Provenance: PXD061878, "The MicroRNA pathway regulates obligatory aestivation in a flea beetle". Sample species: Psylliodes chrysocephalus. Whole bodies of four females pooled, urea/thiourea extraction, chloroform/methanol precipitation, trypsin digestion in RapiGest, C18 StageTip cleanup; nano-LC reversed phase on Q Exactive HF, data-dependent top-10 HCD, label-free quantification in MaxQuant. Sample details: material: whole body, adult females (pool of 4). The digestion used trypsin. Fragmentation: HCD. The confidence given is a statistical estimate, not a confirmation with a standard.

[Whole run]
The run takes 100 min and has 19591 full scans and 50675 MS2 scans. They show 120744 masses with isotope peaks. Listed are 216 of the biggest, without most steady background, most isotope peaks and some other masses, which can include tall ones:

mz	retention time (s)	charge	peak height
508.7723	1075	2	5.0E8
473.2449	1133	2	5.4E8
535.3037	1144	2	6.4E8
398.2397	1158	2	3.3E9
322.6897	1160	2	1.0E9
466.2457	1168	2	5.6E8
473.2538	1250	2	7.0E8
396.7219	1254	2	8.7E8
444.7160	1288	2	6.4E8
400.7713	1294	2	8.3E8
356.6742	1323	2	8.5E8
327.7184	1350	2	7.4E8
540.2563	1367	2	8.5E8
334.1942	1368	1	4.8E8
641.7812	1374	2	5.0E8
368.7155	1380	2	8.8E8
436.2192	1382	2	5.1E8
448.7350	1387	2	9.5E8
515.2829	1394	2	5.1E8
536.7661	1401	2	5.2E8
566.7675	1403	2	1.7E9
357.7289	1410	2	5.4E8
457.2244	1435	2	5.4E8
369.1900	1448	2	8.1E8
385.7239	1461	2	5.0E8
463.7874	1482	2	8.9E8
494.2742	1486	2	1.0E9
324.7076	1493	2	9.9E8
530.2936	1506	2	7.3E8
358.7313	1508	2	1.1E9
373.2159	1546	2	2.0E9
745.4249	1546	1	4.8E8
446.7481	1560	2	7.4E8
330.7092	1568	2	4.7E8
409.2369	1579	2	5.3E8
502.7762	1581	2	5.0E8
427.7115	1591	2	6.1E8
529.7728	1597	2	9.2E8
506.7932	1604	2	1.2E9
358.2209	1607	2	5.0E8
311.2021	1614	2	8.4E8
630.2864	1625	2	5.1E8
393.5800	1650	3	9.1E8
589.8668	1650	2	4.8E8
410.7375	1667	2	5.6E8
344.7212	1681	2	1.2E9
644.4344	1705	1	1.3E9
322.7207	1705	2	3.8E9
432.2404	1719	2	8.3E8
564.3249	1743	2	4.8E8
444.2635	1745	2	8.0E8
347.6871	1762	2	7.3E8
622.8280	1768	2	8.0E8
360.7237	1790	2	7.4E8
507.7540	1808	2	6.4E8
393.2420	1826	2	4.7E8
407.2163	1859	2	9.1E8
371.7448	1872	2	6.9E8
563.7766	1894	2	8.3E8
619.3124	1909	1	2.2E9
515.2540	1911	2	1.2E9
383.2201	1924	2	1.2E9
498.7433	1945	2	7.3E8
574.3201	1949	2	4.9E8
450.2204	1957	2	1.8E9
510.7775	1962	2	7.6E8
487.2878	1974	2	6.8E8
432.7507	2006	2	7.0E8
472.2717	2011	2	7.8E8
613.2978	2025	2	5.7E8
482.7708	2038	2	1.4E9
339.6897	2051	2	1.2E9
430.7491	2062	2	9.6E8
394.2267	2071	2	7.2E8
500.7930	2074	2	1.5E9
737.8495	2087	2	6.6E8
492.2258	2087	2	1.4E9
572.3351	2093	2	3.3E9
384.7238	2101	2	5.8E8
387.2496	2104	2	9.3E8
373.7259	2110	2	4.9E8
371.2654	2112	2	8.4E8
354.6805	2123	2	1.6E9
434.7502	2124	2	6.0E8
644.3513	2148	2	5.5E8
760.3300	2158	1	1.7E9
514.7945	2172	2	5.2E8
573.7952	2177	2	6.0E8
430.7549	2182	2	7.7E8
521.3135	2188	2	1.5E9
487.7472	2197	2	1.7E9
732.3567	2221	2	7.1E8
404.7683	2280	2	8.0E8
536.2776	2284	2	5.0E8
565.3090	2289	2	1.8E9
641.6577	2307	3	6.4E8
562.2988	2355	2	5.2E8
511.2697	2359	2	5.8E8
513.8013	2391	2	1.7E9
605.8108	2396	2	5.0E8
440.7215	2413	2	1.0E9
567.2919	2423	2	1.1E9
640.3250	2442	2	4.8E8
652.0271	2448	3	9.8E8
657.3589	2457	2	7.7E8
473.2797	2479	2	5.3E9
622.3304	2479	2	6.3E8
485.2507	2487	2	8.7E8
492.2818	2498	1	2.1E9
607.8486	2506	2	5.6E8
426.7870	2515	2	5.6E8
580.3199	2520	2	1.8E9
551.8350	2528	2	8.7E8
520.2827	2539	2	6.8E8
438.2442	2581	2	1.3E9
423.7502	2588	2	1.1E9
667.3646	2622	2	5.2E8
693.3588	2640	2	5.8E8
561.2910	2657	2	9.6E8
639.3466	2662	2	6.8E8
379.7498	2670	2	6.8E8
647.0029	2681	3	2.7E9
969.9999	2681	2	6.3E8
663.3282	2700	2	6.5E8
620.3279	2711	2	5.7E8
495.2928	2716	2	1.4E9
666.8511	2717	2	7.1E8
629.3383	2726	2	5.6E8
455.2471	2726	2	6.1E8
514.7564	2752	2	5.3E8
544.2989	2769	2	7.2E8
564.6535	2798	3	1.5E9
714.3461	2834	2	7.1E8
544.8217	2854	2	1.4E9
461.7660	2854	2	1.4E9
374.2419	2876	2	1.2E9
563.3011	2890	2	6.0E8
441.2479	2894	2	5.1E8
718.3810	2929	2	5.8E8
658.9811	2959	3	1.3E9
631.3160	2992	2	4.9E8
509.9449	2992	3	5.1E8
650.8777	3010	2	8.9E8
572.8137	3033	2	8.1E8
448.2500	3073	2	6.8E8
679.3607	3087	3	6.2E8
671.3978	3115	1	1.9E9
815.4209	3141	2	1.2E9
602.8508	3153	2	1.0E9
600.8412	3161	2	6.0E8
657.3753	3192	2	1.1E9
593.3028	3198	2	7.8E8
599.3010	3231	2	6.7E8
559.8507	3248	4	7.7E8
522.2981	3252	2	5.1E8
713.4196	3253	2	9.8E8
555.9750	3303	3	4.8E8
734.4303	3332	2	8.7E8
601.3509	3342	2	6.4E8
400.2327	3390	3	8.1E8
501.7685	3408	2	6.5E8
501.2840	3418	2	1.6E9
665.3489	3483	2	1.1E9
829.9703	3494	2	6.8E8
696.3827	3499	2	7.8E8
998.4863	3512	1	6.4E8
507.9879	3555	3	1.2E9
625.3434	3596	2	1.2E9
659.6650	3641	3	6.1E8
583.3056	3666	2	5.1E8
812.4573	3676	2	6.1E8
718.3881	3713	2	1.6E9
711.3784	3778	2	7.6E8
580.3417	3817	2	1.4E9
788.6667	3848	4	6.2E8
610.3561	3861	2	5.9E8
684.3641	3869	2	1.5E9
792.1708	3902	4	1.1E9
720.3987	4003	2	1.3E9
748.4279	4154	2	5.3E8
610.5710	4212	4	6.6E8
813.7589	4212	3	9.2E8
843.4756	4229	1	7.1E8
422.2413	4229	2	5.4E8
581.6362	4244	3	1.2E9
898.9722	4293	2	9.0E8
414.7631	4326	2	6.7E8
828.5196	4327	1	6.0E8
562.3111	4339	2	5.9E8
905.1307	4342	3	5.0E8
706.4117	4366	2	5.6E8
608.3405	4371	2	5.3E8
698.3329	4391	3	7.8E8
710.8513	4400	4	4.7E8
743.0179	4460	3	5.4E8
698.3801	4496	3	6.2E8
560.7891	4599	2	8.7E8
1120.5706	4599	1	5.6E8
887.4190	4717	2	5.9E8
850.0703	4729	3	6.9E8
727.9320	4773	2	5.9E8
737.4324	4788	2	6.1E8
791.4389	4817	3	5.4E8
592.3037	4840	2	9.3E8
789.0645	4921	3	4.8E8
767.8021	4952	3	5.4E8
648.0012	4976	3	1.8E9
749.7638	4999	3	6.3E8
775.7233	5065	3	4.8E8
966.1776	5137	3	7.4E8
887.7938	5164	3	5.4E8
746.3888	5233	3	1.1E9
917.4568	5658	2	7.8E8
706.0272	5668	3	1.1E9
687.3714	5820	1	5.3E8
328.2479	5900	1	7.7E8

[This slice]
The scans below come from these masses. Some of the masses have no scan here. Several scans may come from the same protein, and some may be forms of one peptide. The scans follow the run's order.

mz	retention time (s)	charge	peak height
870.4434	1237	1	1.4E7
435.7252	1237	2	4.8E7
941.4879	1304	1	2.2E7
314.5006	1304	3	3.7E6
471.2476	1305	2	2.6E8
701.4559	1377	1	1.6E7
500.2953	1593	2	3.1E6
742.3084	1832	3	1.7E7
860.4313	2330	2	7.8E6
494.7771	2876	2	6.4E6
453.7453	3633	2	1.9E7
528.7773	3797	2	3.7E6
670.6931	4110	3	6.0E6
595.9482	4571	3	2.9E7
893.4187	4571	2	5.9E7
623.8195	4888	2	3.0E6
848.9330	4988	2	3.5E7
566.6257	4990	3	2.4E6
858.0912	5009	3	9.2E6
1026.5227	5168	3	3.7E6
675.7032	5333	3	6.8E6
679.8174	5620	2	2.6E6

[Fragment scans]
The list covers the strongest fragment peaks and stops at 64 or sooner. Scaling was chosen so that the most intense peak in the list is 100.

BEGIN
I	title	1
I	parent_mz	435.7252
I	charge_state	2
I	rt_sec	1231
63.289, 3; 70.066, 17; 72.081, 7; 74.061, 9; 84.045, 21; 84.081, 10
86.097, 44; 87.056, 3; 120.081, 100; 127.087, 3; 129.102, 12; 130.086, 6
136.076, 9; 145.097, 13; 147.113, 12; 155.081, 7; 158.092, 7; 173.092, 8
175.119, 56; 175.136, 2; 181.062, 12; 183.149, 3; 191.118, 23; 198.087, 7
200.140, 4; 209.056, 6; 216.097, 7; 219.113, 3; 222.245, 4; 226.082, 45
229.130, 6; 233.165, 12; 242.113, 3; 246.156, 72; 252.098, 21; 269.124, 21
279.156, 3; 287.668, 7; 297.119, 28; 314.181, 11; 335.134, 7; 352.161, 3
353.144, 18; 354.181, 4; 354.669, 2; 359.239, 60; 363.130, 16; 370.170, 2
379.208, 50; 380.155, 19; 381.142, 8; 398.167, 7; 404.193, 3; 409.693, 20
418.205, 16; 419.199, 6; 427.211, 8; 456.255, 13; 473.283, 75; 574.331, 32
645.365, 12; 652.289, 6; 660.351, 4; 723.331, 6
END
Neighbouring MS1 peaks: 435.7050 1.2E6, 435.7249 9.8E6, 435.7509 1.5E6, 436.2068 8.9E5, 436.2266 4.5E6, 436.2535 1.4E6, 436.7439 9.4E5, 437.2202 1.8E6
Possible sequences: {"[Gln->pyro-Glu]-QNATNLAR": "99%"}
Fragment annotation: 74.061 -> Imm-T, 84.045 -> a1, 86.097 -> Imm-L/I, 87.056 -> Imm-N, 145.097 -> internal-AT-28, 155.081 -> internal-AT-18, 158.092 -> y1-17, 173.092 -> internal-AT, 175.119 -> y1, 198.087 -> a2, 209.056 -> b2-17, 216.097 -> internal-TN, 226.082 -> b2, 229.130 -> y2-17, 246.156 -> y2, 269.124 -> a3, 279.156 -> y5-17^2, 287.668 -> y5^2, 297.119 -> b3, 314.181 -> y6-18^2, 359.239 -> y3, 370.170 -> a4, 380.155 -> b4-18, 381.142 -> b4-17, 398.167 -> b4, 427.211 -> precursor-17^2, 456.255 -> y4-17, 473.283 -> y4, 574.331 -> y5, 645.365 -> y6

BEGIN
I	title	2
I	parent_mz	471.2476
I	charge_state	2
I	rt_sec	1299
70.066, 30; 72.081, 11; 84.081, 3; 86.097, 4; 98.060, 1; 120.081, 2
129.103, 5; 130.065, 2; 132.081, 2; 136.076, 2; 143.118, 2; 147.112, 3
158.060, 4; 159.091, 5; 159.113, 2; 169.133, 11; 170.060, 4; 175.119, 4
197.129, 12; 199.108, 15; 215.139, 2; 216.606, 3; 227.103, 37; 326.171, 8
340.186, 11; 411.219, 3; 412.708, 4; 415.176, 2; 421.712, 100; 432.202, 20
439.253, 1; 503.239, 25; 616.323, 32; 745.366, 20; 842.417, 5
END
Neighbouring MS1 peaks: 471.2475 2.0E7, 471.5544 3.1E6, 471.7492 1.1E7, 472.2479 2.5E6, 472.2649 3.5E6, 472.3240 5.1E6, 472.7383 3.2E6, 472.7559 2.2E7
Possible sequences: {"VPEIAPC[Carbamidomethyl]R": "99%"}
Fragment annotation: 70.066 -> Imm-P, 72.081 -> Imm-V, 86.097 -> Imm-L/I, 169.133 -> a2, 175.119 -> y1, 197.129 -> b2, 199.108 -> internal-PE-28, 227.103 -> internal-PE, 326.171 -> b3, 340.186 -> internal-PEI, 412.708 -> y7-18^2, 415.176 -> y3-17, 421.712 -> y7^2, 432.202 -> y3, 439.253 -> b4, 503.239 -> y4, 616.323 -> y5, 745.366 -> y6, 842.417 -> y7

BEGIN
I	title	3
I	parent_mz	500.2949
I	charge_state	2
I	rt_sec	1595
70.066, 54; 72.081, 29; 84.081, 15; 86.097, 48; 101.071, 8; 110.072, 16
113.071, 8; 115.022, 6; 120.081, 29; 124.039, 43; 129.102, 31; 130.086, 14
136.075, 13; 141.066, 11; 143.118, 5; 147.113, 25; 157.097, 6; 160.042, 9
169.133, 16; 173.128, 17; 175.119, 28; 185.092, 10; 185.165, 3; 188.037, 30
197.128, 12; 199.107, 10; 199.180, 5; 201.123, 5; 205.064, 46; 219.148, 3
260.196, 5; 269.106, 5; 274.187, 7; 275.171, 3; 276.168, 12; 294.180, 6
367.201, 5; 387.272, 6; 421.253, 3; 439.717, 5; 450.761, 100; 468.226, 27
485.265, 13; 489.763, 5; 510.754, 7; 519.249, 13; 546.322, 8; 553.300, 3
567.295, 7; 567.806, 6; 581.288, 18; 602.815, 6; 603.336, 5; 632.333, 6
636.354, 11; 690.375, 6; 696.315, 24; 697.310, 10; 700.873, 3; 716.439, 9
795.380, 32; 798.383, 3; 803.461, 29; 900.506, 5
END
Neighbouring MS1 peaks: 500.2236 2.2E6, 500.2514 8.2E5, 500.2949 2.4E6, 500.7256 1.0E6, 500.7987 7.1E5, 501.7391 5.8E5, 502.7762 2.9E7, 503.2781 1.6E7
Possible sequences: {"VPSGLSALQK": "99%"}
Fragment annotation: 70.066 -> Imm-P, 72.081 -> Imm-V, 84.081 -> Imm-K-17, 86.097 -> Imm-L/I, 101.071 -> Imm-Q, 129.102 -> y1-18, 130.086 -> y1-17, 147.113 -> y1, 169.133 -> a2, 197.128 -> b2, 275.171 -> y2, 450.761 -> y9^2, 546.322 -> y5, 803.461 -> y8, 900.506 -> y9
Probable co-eluting peptide: GM[Oxidation]VDC[Carbamidomethyl]FVR/2 at m/z 500.22, with 175.119 -> y1, 205.064 -> b2, 274.187 -> y2, 421.253 -> y3, 581.288 -> y4, 696.315 -> y5, 795.380 -> y6

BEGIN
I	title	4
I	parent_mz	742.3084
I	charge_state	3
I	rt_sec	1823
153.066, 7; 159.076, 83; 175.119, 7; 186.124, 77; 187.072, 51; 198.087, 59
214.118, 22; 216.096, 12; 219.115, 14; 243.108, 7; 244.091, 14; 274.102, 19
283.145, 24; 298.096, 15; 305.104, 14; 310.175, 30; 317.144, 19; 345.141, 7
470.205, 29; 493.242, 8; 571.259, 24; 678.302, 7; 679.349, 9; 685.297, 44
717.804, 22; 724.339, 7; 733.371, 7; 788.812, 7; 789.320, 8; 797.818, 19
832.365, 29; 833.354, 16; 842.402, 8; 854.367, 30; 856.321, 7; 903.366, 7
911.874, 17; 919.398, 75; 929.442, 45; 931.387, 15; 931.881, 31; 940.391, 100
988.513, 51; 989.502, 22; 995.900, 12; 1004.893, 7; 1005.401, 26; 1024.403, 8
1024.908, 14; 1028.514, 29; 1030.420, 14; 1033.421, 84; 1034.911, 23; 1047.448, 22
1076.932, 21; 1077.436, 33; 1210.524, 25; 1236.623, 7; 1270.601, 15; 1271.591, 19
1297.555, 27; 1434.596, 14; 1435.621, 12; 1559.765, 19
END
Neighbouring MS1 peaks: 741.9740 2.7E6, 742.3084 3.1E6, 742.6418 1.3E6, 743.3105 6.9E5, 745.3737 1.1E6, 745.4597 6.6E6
Possible sequences: {"ASGEGDLC[Carbamidomethyl]HSYQSFNTC[Carbamidomethyl]YK at M+1": "99%"}
Fragment annotation: 159.076 -> b2, 187.072 -> internal-GE, 198.087 -> b3-18, 216.096 -> b3, 244.091 -> internal-GEG, 274.102 -> internal-SGE, 298.096 -> internal-C[Carbamidomethyl]H, 310.175 -> y2, 317.144 -> a4, 345.141 -> b4, 470.205 -> y3, 571.259 -> y4, 685.297 -> y5, 717.804 -> y11^2, 788.812 -> y12-18^2, 789.320 -> y12-17^2, 797.818 -> y12^2, 832.365 -> y6, 854.367 -> y13^2, 903.366 -> y14-17^2, 911.874 -> y14^2, 919.398 -> y7, 931.387 -> y15-18^2, 931.881 -> y15-17^2, 940.391 -> y15^2, 995.900 -> y16-18^2, 1004.893 -> y16^2, 1005.401 -> y16^2 M+1, 1024.403 -> y17-18^2, 1024.908 -> y17-17^2, 1030.420 -> y8-17, 1033.421 -> y17^2, 1047.448 -> y8, 1076.932 -> y18^2, 1077.436 -> y18^2 M+1, 1210.524 -> y9, 1297.555 -> y10, 1434.596 -> y11

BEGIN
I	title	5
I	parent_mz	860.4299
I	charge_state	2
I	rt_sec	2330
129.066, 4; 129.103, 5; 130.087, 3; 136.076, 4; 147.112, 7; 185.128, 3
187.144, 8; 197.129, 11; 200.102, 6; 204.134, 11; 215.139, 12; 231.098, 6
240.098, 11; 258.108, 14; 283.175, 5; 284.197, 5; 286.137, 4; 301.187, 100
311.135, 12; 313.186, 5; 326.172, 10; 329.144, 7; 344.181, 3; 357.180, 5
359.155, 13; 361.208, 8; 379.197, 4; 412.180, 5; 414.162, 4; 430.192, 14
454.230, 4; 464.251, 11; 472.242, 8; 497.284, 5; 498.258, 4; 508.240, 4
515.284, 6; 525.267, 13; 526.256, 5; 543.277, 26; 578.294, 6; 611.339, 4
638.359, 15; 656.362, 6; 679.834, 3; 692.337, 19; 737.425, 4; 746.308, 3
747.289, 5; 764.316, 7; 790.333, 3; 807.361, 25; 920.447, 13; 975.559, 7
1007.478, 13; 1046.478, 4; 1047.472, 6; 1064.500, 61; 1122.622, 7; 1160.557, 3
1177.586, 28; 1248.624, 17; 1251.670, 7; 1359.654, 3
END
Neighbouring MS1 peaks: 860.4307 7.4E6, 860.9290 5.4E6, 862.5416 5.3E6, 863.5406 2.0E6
Possible sequences: {"LTEQALGSLN[Deamidated]NNYPGK": "95%"}
Fragment annotation: 129.103 -> y1-18, 130.087 -> y1-17, 136.076 -> Imm-Y, 147.112 -> y1, 185.128 -> internal-AL, 187.144 -> a2, 197.129 -> b2-18, 200.102 -> internal-QA, 204.134 -> y2, 215.139 -> b2, 231.098 -> internal-TE, 240.098 -> internal-EQ-18, 258.108 -> internal-EQ, 283.175 -> y3-18, 301.187 -> y3, 311.135 -> internal-EQA-18, 313.186 -> internal-QAL, 326.172 -> b3-18, 329.144 -> internal-EQA, 344.181 -> b3, 359.155 -> internal-TEQ, 430.192 -> internal-TEQA, 454.230 -> b4-18, 464.251 -> y4, 472.242 -> b4, 515.284 -> a5, 525.267 -> b5-18, 526.256 -> b5-17, 543.277 -> b5, 578.294 -> y5, 656.362 -> b6, 679.834 -> y13-18^2, 692.337 -> y6, 790.333 -> y7-17, 807.361 -> y7, 920.447 -> y8, 1007.478 -> y9, 1047.472 -> y10-17, 1064.500 -> y10, 1160.557 -> y11-17, 1177.586 -> y11, 1248.624 -> y12, 1359.654 -> y13-17

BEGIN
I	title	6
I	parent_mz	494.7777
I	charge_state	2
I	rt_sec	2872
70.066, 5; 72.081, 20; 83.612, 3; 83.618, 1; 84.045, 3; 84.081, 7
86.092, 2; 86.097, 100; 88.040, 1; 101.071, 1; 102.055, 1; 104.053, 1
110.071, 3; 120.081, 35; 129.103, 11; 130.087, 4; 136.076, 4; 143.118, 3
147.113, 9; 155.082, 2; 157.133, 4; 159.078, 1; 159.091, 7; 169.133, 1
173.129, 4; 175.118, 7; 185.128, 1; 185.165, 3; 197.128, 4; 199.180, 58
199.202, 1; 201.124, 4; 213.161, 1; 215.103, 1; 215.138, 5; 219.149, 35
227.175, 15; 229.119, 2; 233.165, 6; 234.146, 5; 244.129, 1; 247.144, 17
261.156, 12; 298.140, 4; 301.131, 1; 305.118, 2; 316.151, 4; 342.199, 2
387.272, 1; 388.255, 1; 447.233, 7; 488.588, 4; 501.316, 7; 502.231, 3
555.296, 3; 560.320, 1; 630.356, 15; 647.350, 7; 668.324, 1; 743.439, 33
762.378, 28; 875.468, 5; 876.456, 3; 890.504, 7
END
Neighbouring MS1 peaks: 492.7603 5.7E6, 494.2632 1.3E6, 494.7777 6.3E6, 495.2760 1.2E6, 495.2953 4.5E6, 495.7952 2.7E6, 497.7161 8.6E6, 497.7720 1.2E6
Possible sequences: {"LLDSLWNK": "99%"}
Fragment annotation: 84.081 -> Imm-K-17, 86.097 -> Imm-L/I, 88.040 -> Imm-D, 129.103 -> y1-18, 130.087 -> y1-17, 147.113 -> y1, 159.091 -> Imm-W, 173.129 -> internal-SL-28, 199.180 -> a2, 201.124 -> internal-SL, 227.175 -> b2, 229.119 -> internal-LD, 244.129 -> y2-17, 261.156 -> y2, 298.140 -> internal-LDS-18, 301.131 -> internal-WN, 316.151 -> internal-LDS, 342.199 -> b3, 447.233 -> y3, 502.231 -> internal-DSLW, 560.320 -> y4, 647.350 -> y5, 762.378 -> y6, 875.468 -> y7

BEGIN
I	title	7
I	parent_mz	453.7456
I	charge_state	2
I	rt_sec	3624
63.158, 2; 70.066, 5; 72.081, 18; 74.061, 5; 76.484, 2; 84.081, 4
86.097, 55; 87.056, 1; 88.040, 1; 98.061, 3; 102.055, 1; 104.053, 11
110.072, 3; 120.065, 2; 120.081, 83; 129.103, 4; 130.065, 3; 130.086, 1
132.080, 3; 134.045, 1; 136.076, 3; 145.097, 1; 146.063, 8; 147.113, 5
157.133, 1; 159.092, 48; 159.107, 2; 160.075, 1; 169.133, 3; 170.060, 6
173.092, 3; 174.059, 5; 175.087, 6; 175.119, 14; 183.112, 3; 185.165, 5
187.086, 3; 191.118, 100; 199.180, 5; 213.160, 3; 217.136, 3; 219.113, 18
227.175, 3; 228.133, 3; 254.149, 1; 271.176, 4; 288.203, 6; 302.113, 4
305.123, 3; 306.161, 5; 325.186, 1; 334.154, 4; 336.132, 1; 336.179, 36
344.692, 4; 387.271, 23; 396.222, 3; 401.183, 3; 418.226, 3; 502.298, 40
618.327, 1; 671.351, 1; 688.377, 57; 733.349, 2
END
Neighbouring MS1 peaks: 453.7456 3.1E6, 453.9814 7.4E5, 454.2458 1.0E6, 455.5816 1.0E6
Possible sequences: {"AFWDVLR": "99%"}
Fragment annotation: 72.081 -> Imm-V, 86.097 -> Imm-L/I, 88.040 -> Imm-D, 120.081 -> Imm-F, 159.092 -> Imm-W, 175.119 -> y1, 185.165 -> internal-VL-28, 191.118 -> a2, 213.160 -> internal-VL, 219.113 -> b2, 271.176 -> y2-17, 288.203 -> y2, 302.113 -> internal-WD, 306.161 -> internal-FW-28, 334.154 -> internal-FW, 336.179 -> y5-17^2, 344.692 -> y5^2, 387.271 -> y3, 401.183 -> internal-WDV, 418.226 -> y6^2, 502.298 -> y4, 671.351 -> y5-17, 688.377 -> y5

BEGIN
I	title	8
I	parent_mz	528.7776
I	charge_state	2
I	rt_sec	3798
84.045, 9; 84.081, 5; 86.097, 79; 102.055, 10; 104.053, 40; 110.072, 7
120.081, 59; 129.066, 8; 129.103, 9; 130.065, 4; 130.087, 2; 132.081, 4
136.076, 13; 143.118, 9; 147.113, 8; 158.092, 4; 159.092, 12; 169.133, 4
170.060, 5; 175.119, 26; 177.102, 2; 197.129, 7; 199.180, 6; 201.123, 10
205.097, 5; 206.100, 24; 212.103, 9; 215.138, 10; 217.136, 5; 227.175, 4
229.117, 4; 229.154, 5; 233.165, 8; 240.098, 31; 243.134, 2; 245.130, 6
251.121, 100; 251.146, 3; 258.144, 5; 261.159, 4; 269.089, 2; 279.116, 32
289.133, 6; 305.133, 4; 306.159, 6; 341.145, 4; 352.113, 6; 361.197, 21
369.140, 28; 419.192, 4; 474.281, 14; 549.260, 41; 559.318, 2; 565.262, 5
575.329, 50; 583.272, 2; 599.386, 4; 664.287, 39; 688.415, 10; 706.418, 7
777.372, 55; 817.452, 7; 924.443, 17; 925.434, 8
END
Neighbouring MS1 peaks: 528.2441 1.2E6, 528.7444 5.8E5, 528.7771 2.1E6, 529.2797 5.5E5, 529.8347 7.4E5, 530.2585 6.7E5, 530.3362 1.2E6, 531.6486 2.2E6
Possible sequences: {"[Gln->pyro-Glu]-QQEITLWR": "99%"}
Fragment annotation: 84.045 -> a1, 86.097 -> Imm-L/I, 102.055 -> Imm-E, 158.092 -> y1-17, 159.092 -> Imm-W, 175.119 -> y1, 212.103 -> a2, 240.098 -> b2, 341.145 -> a3, 352.113 -> b3-17, 361.197 -> y2, 369.140 -> b3, 474.281 -> y3, 565.262 -> b5-18, 575.329 -> y4, 583.272 -> b5, 688.415 -> y5, 817.452 -> y6
Probable co-eluting peptide: MFLDGWMR/2 at m/z 528.24, with 279.116 -> b2, 306.159 -> y2, 549.260 -> y4, 664.287 -> y5, 777.372 -> y6, 924.443 -> y7

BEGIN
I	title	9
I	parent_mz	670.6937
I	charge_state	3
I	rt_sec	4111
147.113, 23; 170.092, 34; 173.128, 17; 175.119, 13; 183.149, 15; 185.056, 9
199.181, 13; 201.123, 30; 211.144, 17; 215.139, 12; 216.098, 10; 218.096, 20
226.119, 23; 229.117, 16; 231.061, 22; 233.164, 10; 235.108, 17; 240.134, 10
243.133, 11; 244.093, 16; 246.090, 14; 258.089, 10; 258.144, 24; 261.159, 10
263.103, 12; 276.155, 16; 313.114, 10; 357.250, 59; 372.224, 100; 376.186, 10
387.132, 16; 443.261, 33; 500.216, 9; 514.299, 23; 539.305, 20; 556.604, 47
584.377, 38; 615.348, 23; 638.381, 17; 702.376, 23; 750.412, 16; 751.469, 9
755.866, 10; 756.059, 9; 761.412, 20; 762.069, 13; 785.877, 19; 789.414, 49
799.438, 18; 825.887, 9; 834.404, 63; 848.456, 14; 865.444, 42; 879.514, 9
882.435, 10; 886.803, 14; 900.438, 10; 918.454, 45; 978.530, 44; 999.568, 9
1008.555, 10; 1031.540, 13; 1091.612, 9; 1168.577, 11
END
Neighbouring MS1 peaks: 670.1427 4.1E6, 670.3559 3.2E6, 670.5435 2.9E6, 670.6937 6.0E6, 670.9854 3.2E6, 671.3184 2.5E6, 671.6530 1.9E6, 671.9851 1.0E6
Possible sequences: {"VKDFFLDIIESSTAAPQK at M+1": "99%"}
Fragment annotation: 147.113 -> y1, 211.144 -> b2-17, 240.134 -> internal-AAP, 258.144 -> y2-17, 372.224 -> y3, 376.186 -> internal-FLD, 443.261 -> y4, 514.299 -> y5, 615.348 -> y6, 702.376 -> y7, 750.412 -> b6, 789.414 -> y8, 865.444 -> b7, 882.435 -> y16-18^2, 900.438 -> y9-18, 918.454 -> y9, 978.530 -> b8, 1031.540 -> y10, 1091.612 -> b9

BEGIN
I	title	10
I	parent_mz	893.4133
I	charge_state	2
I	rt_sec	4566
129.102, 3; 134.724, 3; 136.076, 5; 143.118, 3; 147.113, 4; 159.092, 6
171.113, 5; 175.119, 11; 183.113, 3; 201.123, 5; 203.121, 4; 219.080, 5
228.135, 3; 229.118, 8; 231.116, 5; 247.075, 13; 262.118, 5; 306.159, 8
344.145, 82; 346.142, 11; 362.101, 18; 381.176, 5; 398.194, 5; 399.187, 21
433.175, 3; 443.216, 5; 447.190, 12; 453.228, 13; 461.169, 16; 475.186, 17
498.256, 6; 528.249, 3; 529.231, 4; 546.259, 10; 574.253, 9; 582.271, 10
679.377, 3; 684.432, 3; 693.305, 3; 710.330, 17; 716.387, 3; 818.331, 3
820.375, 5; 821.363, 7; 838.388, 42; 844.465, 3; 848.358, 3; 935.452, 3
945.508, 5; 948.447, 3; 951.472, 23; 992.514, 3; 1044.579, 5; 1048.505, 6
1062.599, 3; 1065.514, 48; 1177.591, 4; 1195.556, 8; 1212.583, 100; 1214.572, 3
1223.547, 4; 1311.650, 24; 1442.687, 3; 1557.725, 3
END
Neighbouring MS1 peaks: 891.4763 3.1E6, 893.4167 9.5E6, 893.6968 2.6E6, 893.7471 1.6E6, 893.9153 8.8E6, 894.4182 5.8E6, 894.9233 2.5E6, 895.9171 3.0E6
Possible sequences: {"LDDMVFNIQQEFMR": "90%"}
Fragment annotation: 175.119 -> y1, 201.123 -> a2, 203.121 -> internal-MV-28, 219.080 -> internal-DM-28, 228.135 -> internal-NI, 229.118 -> b2, 231.116 -> internal-MV, 247.075 -> internal-DM, 262.118 -> internal-FN, 306.159 -> y2, 344.145 -> b3, 346.142 -> internal-DMV, 362.101 -> internal-DDM, 447.190 -> a4, 453.228 -> y3, 461.169 -> internal-DDMV, 475.186 -> b4, 546.259 -> a5, 574.253 -> b5, 582.271 -> y4, 693.305 -> y5-17, 710.330 -> y5, 818.331 -> b7-17, 820.375 -> y6-18, 821.363 -> y6-17, 838.388 -> y6, 948.447 -> b8, 951.472 -> y7, 1065.514 -> y8, 1195.556 -> y9-17, 1212.583 -> y9, 1311.650 -> y10, 1442.687 -> y11, 1557.725 -> y12

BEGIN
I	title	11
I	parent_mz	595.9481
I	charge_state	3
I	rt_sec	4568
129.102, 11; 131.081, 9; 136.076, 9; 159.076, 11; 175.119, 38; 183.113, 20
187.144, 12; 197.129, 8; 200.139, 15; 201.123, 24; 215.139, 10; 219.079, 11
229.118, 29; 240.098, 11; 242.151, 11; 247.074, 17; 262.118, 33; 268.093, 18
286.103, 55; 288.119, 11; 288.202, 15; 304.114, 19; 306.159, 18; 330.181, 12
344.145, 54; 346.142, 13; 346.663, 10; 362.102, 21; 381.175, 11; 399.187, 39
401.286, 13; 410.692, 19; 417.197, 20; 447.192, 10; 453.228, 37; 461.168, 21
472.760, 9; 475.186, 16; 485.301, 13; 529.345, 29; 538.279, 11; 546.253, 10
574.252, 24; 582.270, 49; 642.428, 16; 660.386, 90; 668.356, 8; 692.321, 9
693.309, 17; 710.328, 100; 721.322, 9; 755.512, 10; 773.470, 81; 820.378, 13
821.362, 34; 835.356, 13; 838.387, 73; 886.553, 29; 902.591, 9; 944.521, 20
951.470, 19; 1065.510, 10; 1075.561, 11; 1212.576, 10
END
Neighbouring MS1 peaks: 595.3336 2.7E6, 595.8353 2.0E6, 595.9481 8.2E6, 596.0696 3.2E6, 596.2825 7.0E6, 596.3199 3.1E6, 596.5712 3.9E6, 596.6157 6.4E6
Same neutral mass as scan 10, in a different charge state and at about the same time. Recurring here: scan 10's y2, y3, y4, y5, y6, y7, y8 and y9.
Possible sequences: {"LDDMVFNIQQEFMR": "99%"}
Fragment annotation: 175.119 -> y1, 201.123 -> a2, 219.079 -> internal-DM-28, 229.118 -> b2, 242.151 -> internal-IQ, 247.074 -> internal-DM, 262.118 -> internal-FN, 306.159 -> y2, 344.145 -> b3, 346.142 -> internal-DMV, 346.663 -> y5-18^2, 362.102 -> internal-DDM, 410.692 -> y6-18^2, 447.192 -> a4, 453.228 -> y3, 461.168 -> internal-DDMV, 475.186 -> b4, 574.252 -> b5, 582.270 -> y4, 692.321 -> y5-18, 710.328 -> y5, 721.322 -> b6, 820.378 -> y6-18, 821.362 -> y6-17, 835.356 -> b7, 838.387 -> y6, 951.470 -> y7, 1065.510 -> y8, 1212.576 -> y9

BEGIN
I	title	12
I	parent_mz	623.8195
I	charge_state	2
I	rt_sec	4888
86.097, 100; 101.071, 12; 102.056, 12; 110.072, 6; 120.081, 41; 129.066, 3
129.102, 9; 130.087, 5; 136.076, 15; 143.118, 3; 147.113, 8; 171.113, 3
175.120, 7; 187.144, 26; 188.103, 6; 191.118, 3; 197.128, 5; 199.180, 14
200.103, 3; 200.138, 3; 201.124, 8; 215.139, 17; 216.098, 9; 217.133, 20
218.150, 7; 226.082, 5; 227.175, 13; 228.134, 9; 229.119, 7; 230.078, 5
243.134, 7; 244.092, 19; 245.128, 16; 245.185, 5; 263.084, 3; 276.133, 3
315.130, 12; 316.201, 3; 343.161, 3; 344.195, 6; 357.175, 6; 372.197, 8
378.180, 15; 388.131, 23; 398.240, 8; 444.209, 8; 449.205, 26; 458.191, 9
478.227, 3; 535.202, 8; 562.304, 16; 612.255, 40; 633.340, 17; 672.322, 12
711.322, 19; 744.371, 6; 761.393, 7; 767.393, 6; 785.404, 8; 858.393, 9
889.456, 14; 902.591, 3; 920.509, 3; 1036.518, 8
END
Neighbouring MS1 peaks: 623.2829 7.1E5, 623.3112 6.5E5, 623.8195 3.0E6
Possible sequences: no peptide assigned

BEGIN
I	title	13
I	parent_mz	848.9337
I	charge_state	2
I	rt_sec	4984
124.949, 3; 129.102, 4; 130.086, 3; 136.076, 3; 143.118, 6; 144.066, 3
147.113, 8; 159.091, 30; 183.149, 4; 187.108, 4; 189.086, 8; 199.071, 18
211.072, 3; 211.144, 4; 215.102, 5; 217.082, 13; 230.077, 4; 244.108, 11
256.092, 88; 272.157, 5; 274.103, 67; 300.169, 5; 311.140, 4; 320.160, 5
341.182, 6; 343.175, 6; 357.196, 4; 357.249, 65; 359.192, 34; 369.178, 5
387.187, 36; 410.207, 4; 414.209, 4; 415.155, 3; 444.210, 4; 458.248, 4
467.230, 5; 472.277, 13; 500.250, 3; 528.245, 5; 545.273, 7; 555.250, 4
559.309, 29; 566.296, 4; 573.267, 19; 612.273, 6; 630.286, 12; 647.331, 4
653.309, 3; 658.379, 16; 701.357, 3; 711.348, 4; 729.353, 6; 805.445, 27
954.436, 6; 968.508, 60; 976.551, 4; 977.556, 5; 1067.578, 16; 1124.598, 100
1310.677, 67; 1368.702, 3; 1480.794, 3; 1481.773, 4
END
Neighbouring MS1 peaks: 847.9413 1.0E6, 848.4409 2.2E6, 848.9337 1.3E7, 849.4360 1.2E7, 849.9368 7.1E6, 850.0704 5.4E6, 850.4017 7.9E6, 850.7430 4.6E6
Possible sequences: {"DTGLWGVYFVSDPLK": "99%"}
Fragment annotation: 129.102 -> y1-18, 130.086 -> y1-17, 136.076 -> Imm-Y, 147.113 -> y1, 159.091 -> Imm-W, 183.149 -> internal-PL-28, 187.108 -> internal-VS, 189.086 -> a2, 199.071 -> b2-18, 211.144 -> internal-PL, 217.082 -> b2, 244.108 -> internal-WG, 256.092 -> b3-18, 274.103 -> b3, 300.169 -> internal-LW, 311.140 -> internal-YF, 320.160 -> internal-GVY, 343.175 -> internal-WGV, 357.249 -> y3, 359.192 -> a4, 369.178 -> b4-18, 387.187 -> b4, 410.207 -> internal-VYF, 467.230 -> internal-GVYF, 472.277 -> y4, 545.273 -> a5, 555.250 -> b5-18, 559.309 -> y5, 573.267 -> b5, 612.273 -> b6-18, 630.286 -> b6, 647.331 -> y11-17^2, 658.379 -> y6, 701.357 -> a7, 711.348 -> b7-18, 729.353 -> b7, 805.445 -> y7, 968.508 -> y8, 1067.578 -> y9, 1124.598 -> y10, 1310.677 -> y11, 1480.794 -> y13

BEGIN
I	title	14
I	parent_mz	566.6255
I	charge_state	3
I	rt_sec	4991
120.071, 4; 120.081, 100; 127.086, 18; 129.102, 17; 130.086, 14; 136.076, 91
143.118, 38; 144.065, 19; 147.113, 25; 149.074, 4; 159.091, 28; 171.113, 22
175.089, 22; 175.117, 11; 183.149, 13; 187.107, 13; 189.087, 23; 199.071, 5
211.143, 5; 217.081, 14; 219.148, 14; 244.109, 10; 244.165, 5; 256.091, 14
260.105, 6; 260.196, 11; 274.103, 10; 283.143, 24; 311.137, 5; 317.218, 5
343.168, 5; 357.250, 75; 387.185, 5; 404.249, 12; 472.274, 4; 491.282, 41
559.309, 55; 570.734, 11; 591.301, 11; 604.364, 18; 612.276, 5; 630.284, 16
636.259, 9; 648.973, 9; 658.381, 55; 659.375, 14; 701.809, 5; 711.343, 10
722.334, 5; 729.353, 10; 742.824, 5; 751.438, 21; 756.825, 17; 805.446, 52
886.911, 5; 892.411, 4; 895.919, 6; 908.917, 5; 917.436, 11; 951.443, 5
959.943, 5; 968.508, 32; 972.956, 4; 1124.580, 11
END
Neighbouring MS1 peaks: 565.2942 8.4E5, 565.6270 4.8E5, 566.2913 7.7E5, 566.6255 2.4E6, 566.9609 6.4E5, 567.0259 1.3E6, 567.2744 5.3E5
Possible sequences: {"DTGLWGVYFVSDPLK at M+1": "99%"}
Fragment annotation: 120.081 -> Imm-F, 129.102 -> y1-18, 130.086 -> y1-17, 136.076 -> Imm-Y, 143.118 -> internal-GL-28, 147.113 -> y1, 159.091 -> Imm-W, 171.113 -> internal-GL, 183.149 -> internal-PL-28, 187.107 -> internal-VS, 189.087 -> a2, 199.071 -> b2-18, 211.143 -> internal-PL, 217.081 -> b2, 244.109 -> internal-WG, 256.091 -> b3-18, 260.196 -> y2, 274.103 -> b3, 283.143 -> internal-YF-28, 311.137 -> internal-YF, 357.250 -> y3, 387.185 -> b4, 472.274 -> y4, 559.309 -> y5, 612.276 -> b6-18, 630.284 -> b6, 658.381 -> y6, 711.343 -> b7-18, 729.353 -> b7, 805.446 -> y7, 892.411 -> b8, 968.508 -> y8, 1124.580 -> y10

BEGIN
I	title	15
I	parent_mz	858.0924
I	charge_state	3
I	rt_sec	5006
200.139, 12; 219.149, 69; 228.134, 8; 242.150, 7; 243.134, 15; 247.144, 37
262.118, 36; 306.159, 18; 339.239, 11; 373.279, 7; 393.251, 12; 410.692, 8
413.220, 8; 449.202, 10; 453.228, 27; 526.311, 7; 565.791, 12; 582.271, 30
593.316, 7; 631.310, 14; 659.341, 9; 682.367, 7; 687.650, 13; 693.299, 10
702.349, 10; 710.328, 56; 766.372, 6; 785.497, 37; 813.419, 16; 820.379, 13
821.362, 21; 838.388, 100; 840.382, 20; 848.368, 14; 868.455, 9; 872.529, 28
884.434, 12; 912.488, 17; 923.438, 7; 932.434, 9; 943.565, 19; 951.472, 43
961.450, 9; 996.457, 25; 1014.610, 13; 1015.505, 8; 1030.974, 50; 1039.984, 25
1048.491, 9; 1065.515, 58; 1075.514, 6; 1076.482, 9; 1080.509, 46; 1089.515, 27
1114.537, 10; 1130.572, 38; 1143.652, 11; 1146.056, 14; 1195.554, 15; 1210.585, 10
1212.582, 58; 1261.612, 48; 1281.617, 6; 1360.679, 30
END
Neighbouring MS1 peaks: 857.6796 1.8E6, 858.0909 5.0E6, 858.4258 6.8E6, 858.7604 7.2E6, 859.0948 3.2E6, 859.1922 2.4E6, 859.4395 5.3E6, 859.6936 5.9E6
Relative to scan 11, this peptide measures about 786.43 Da heavier. Recurring here: that scan's y2, y3, y4, y5, y6, y7, y8 and y9. Moved by the same mass: scan 11's b3 to 1130.572 (b10 here), b4 to 1261.612 (b11 here), b5 to 1360.679 (b12 here).
Possible sequences: {"FVSDPLKLDDMVFNIQQEFMR": "99%"}
Fragment annotation: 200.139 -> internal-NI-28, 219.149 -> a2, 228.134 -> internal-NI, 242.150 -> internal-IQ, 247.144 -> b2, 262.118 -> internal-FN, 306.159 -> y2, 339.239 -> internal-PLK, 410.692 -> y6-18^2, 449.202 -> b4, 453.228 -> y3, 565.791 -> b10^2, 582.271 -> y4, 631.310 -> b11^2, 659.341 -> b6, 693.299 -> y5-17, 710.328 -> y5, 820.379 -> y6-18, 821.362 -> y6-17, 838.388 -> y6, 951.472 -> y7, 1048.491 -> y8-17, 1065.515 -> y8, 1130.572 -> b10, 1195.554 -> y9-17, 1212.582 -> y9, 1261.612 -> b11, 1360.679 -> b12

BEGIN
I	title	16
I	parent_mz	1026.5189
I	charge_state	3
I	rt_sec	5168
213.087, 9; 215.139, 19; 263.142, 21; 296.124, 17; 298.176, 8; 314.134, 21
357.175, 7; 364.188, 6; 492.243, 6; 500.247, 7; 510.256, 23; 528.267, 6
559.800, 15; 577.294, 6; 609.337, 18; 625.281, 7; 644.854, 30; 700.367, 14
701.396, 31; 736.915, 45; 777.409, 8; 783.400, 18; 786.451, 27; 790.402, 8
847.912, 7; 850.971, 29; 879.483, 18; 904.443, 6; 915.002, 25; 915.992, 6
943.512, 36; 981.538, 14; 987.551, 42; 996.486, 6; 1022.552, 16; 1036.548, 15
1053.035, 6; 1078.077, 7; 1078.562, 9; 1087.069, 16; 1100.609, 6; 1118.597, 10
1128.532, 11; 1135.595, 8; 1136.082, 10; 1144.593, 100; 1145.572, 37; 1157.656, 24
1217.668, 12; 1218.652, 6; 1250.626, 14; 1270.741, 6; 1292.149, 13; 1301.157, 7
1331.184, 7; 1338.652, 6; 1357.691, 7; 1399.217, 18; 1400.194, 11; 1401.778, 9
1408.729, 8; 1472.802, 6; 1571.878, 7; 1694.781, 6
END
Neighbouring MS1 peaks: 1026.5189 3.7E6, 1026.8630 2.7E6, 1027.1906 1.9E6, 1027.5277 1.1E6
Possible sequences: {"IRDDSLPLAHVALAVEGAGWTDPDTLTLM": "90%"}
Fragment annotation: 213.087 -> internal-DP, 215.139 -> internal-TL, 263.142 -> y2, 296.124 -> internal-TDP-18, 298.176 -> internal-SLP, 314.134 -> internal-TDP, 357.175 -> internal-AVEG, 364.188 -> y3, 500.247 -> b4, 528.267 -> internal-PDTLT, 559.800 -> b10^2, 609.337 -> b11^2, 644.854 -> b12^2, 700.367 -> b6, 701.396 -> b13^2, 736.915 -> b14^2, 786.451 -> b15^2, 790.402 -> y7, 850.971 -> b16^2, 879.483 -> b17^2, 915.002 -> b18^2, 943.512 -> b19^2, 981.538 -> b9, 1036.548 -> b20^2, 1078.077 -> b21-18^2, 1078.562 -> b21-17^2, 1087.069 -> b21^2, 1118.597 -> b10, 1135.595 -> b22-18^2, 1136.082 -> b22-17^2, 1144.593 -> b22^2, 1217.668 -> b11, 1250.626 -> b24^2, 1292.149 -> b25-18^2, 1301.157 -> b25^2, 1357.691 -> b26^2, 1399.217 -> b27-18^2, 1401.778 -> b13, 1571.878 -> b15

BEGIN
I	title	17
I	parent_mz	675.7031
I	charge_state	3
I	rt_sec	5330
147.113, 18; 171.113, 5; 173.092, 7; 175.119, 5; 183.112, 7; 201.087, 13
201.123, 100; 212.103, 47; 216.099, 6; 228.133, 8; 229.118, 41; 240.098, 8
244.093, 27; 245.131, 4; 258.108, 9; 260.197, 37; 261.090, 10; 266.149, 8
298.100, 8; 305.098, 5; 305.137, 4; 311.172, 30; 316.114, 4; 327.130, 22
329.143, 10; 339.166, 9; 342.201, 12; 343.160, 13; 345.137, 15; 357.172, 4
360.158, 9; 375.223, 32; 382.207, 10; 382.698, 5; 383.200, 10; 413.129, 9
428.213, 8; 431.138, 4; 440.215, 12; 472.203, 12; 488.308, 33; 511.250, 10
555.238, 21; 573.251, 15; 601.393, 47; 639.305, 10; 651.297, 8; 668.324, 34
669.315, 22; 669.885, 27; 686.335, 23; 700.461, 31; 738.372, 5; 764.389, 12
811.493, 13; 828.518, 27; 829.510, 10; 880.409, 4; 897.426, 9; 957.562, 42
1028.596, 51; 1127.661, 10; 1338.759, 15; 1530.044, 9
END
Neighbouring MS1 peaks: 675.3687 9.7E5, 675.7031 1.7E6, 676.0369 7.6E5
Possible sequences: {"DLNETLPNVAEQVLLDLK at M+1": "99%"}
Fragment annotation: 147.113 -> y1, 171.113 -> internal-VA, 173.092 -> internal-AE-28, 201.087 -> internal-AE, 201.123 -> a2, 212.103 -> internal-PN, 216.099 -> internal-NE-28, 228.133 -> internal-LN, 229.118 -> b2, 240.098 -> internal-EQ-18, 244.093 -> internal-NE, 258.108 -> internal-EQ, 260.197 -> y2, 311.172 -> internal-PNV, 327.130 -> internal-NET-18, 329.143 -> internal-AEQ, 342.201 -> internal-LLD, 343.160 -> b3, 345.137 -> internal-NET, 375.223 -> y3, 382.207 -> internal-PNVA, 428.213 -> internal-VAEQ, 472.203 -> b4, 488.308 -> y4, 511.250 -> internal-PNVAE, 555.238 -> b5-18, 573.251 -> b5, 601.393 -> y5, 639.305 -> internal-PNVAEQ, 668.324 -> b6-18, 669.315 -> b6-17, 669.885 -> y12^2, 686.335 -> b6, 700.461 -> y6, 811.493 -> y7-17, 828.518 -> y7, 880.409 -> b8-17, 897.426 -> b8, 957.562 -> y8, 1028.596 -> y9, 1127.661 -> y10, 1338.759 -> y12

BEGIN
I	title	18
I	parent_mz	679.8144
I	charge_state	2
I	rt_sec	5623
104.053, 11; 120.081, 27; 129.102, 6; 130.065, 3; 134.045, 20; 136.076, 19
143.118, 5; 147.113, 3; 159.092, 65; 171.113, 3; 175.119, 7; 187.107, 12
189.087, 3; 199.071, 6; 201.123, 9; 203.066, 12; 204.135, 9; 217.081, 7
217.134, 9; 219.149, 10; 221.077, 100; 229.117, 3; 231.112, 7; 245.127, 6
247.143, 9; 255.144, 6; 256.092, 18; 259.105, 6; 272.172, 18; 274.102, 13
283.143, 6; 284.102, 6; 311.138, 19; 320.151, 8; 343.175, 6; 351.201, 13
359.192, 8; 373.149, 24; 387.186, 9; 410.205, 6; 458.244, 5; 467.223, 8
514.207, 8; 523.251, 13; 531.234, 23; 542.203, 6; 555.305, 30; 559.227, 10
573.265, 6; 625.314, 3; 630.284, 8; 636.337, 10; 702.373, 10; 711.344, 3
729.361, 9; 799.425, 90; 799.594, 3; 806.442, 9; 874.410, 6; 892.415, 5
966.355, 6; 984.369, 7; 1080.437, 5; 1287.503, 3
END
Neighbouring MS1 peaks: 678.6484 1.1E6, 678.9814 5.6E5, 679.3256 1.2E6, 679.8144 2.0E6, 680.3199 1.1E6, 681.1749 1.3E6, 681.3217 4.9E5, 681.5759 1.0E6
Compared with scan 13, this peptide measures about 338.24 Da lighter. Recurring here: that scan's b2, b3, b4, b5, b6 and b7. Moved by the same mass: scan 13's y5 to 221.077 (y2 here).
Possible sequences: {"DTGLWGVYFVSD": "99%"}
Fragment annotation: 120.081 -> Imm-F, 134.045 -> y1, 136.076 -> Imm-Y, 143.118 -> internal-GL-28, 159.092 -> Imm-W, 171.113 -> internal-GL, 187.107 -> internal-VS, 189.087 -> a2, 199.071 -> b2-18, 203.066 -> y2-18, 217.081 -> b2, 219.149 -> internal-FV-28, 221.077 -> y2, 247.143 -> internal-FV, 256.092 -> b3-18, 274.102 -> b3, 283.143 -> internal-YF-28, 311.138 -> internal-YF, 320.151 -> y3, 343.175 -> internal-WGV, 359.192 -> a4, 387.186 -> b4, 410.205 -> internal-VYF, 573.265 -> b5, 630.284 -> b6, 711.344 -> b7-18, 729.361 -> b7, 874.410 -> b8-18, 892.415 -> b8

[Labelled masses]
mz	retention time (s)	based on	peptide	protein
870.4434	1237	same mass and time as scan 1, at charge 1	[Gln->pyro-Glu]-QNATNLAR	Mitochondrial-processing peptidase subunit beta (A0A9P0CSJ0)
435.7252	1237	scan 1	[Gln->pyro-Glu]-QNATNLAR	Mitochondrial-processing peptidase subunit beta (A0A9P0CSJ0)
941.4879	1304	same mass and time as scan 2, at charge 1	VPEIAPC[Carbamidomethyl]R	Mitochondrial-processing peptidase subunit beta (A0A9P0CSJ0)
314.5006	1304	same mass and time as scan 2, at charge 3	VPEIAPC[Carbamidomethyl]R	Mitochondrial-processing peptidase subunit beta (A0A9P0CSJ0)
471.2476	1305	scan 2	VPEIAPC[Carbamidomethyl]R	Mitochondrial-processing peptidase subunit beta (A0A9P0CSJ0)
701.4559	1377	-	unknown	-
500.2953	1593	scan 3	VPSGLSALQK	T-complex protein 11-like protein 1 (A0A9P0CZ73)
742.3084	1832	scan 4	ASGEGDLC[Carbamidomethyl]HSYQSFNTC[Carbamidomethyl]YK at M+1	Mitochondrial-processing peptidase subunit beta (A0A9P0CSJ0)
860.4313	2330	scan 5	LTEQALGSLN[Deamidated]NNYPGK	Mitochondrial-processing peptidase subunit beta (A0A9P0CSJ0)
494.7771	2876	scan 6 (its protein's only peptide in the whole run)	LLDSLWNK	COP9 signalosome complex subunit 5 (A0A9P0CH92) (rests on one peptide)
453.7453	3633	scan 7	AFWDVLR	T-complex protein 11-like protein 1 (A0A9P0CZ73)
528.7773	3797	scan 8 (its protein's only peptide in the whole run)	[Gln->pyro-Glu]-QQEITLWR	Vacuolar protein sorting-associated protein 26 (A0A9P0CKE2) (rests on one peptide)
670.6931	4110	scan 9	VKDFFLDIIESSTAAPQK at M+1	T-complex protein 11-like protein 1 (A0A9P0CZ73)
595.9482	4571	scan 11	LDDMVFNIQQEFMR	Mitochondrial-processing peptidase subunit beta (A0A9P0CSJ0)
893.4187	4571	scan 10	LDDMVFNIQQEFMR	Mitochondrial-processing peptidase subunit beta (A0A9P0CSJ0)
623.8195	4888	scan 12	unknown	-
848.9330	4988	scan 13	DTGLWGVYFVSDPLK	Mitochondrial-processing peptidase subunit beta (A0A9P0CSJ0)
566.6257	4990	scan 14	DTGLWGVYFVSDPLK at M+1	Mitochondrial-processing peptidase subunit beta (A0A9P0CSJ0)
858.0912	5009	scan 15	FVSDPLKLDDMVFNIQQEFMR	Mitochondrial-processing peptidase subunit beta (A0A9P0CSJ0)
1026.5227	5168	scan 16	IRDDSLPLAHVALAVEGAGWTDPDTLTLM	Mitochondrial-processing peptidase subunit beta (A0A9P0CSJ0)
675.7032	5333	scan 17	DLNETLPNVAEQVLLDLK at M+1	T-complex protein 11-like protein 1 (A0A9P0CZ73)
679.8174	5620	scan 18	DTGLWGVYFVSD	Mitochondrial-processing peptidase subunit beta (A0A9P0CSJ0)

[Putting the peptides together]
- Scans 1, 2, 4, 5, 10, 11, 13, 14, 15, 16 and 18: 9 peptides of Mitochondrial-processing peptidase subunit beta (PSYICH_LOCUS8300, A0A9P0CSJ0). These scans cover residues 244-267, 275-303 and 321-376 of its 430 residues.
- Scans 3, 7, 9 and 17: 4 peptides of T-complex protein 11-like protein 1 (PSYICH_LOCUS10984, A0A9P0CZ73). These scans cover residues 113-119, 379-396 and 437-464 of its 500 residues.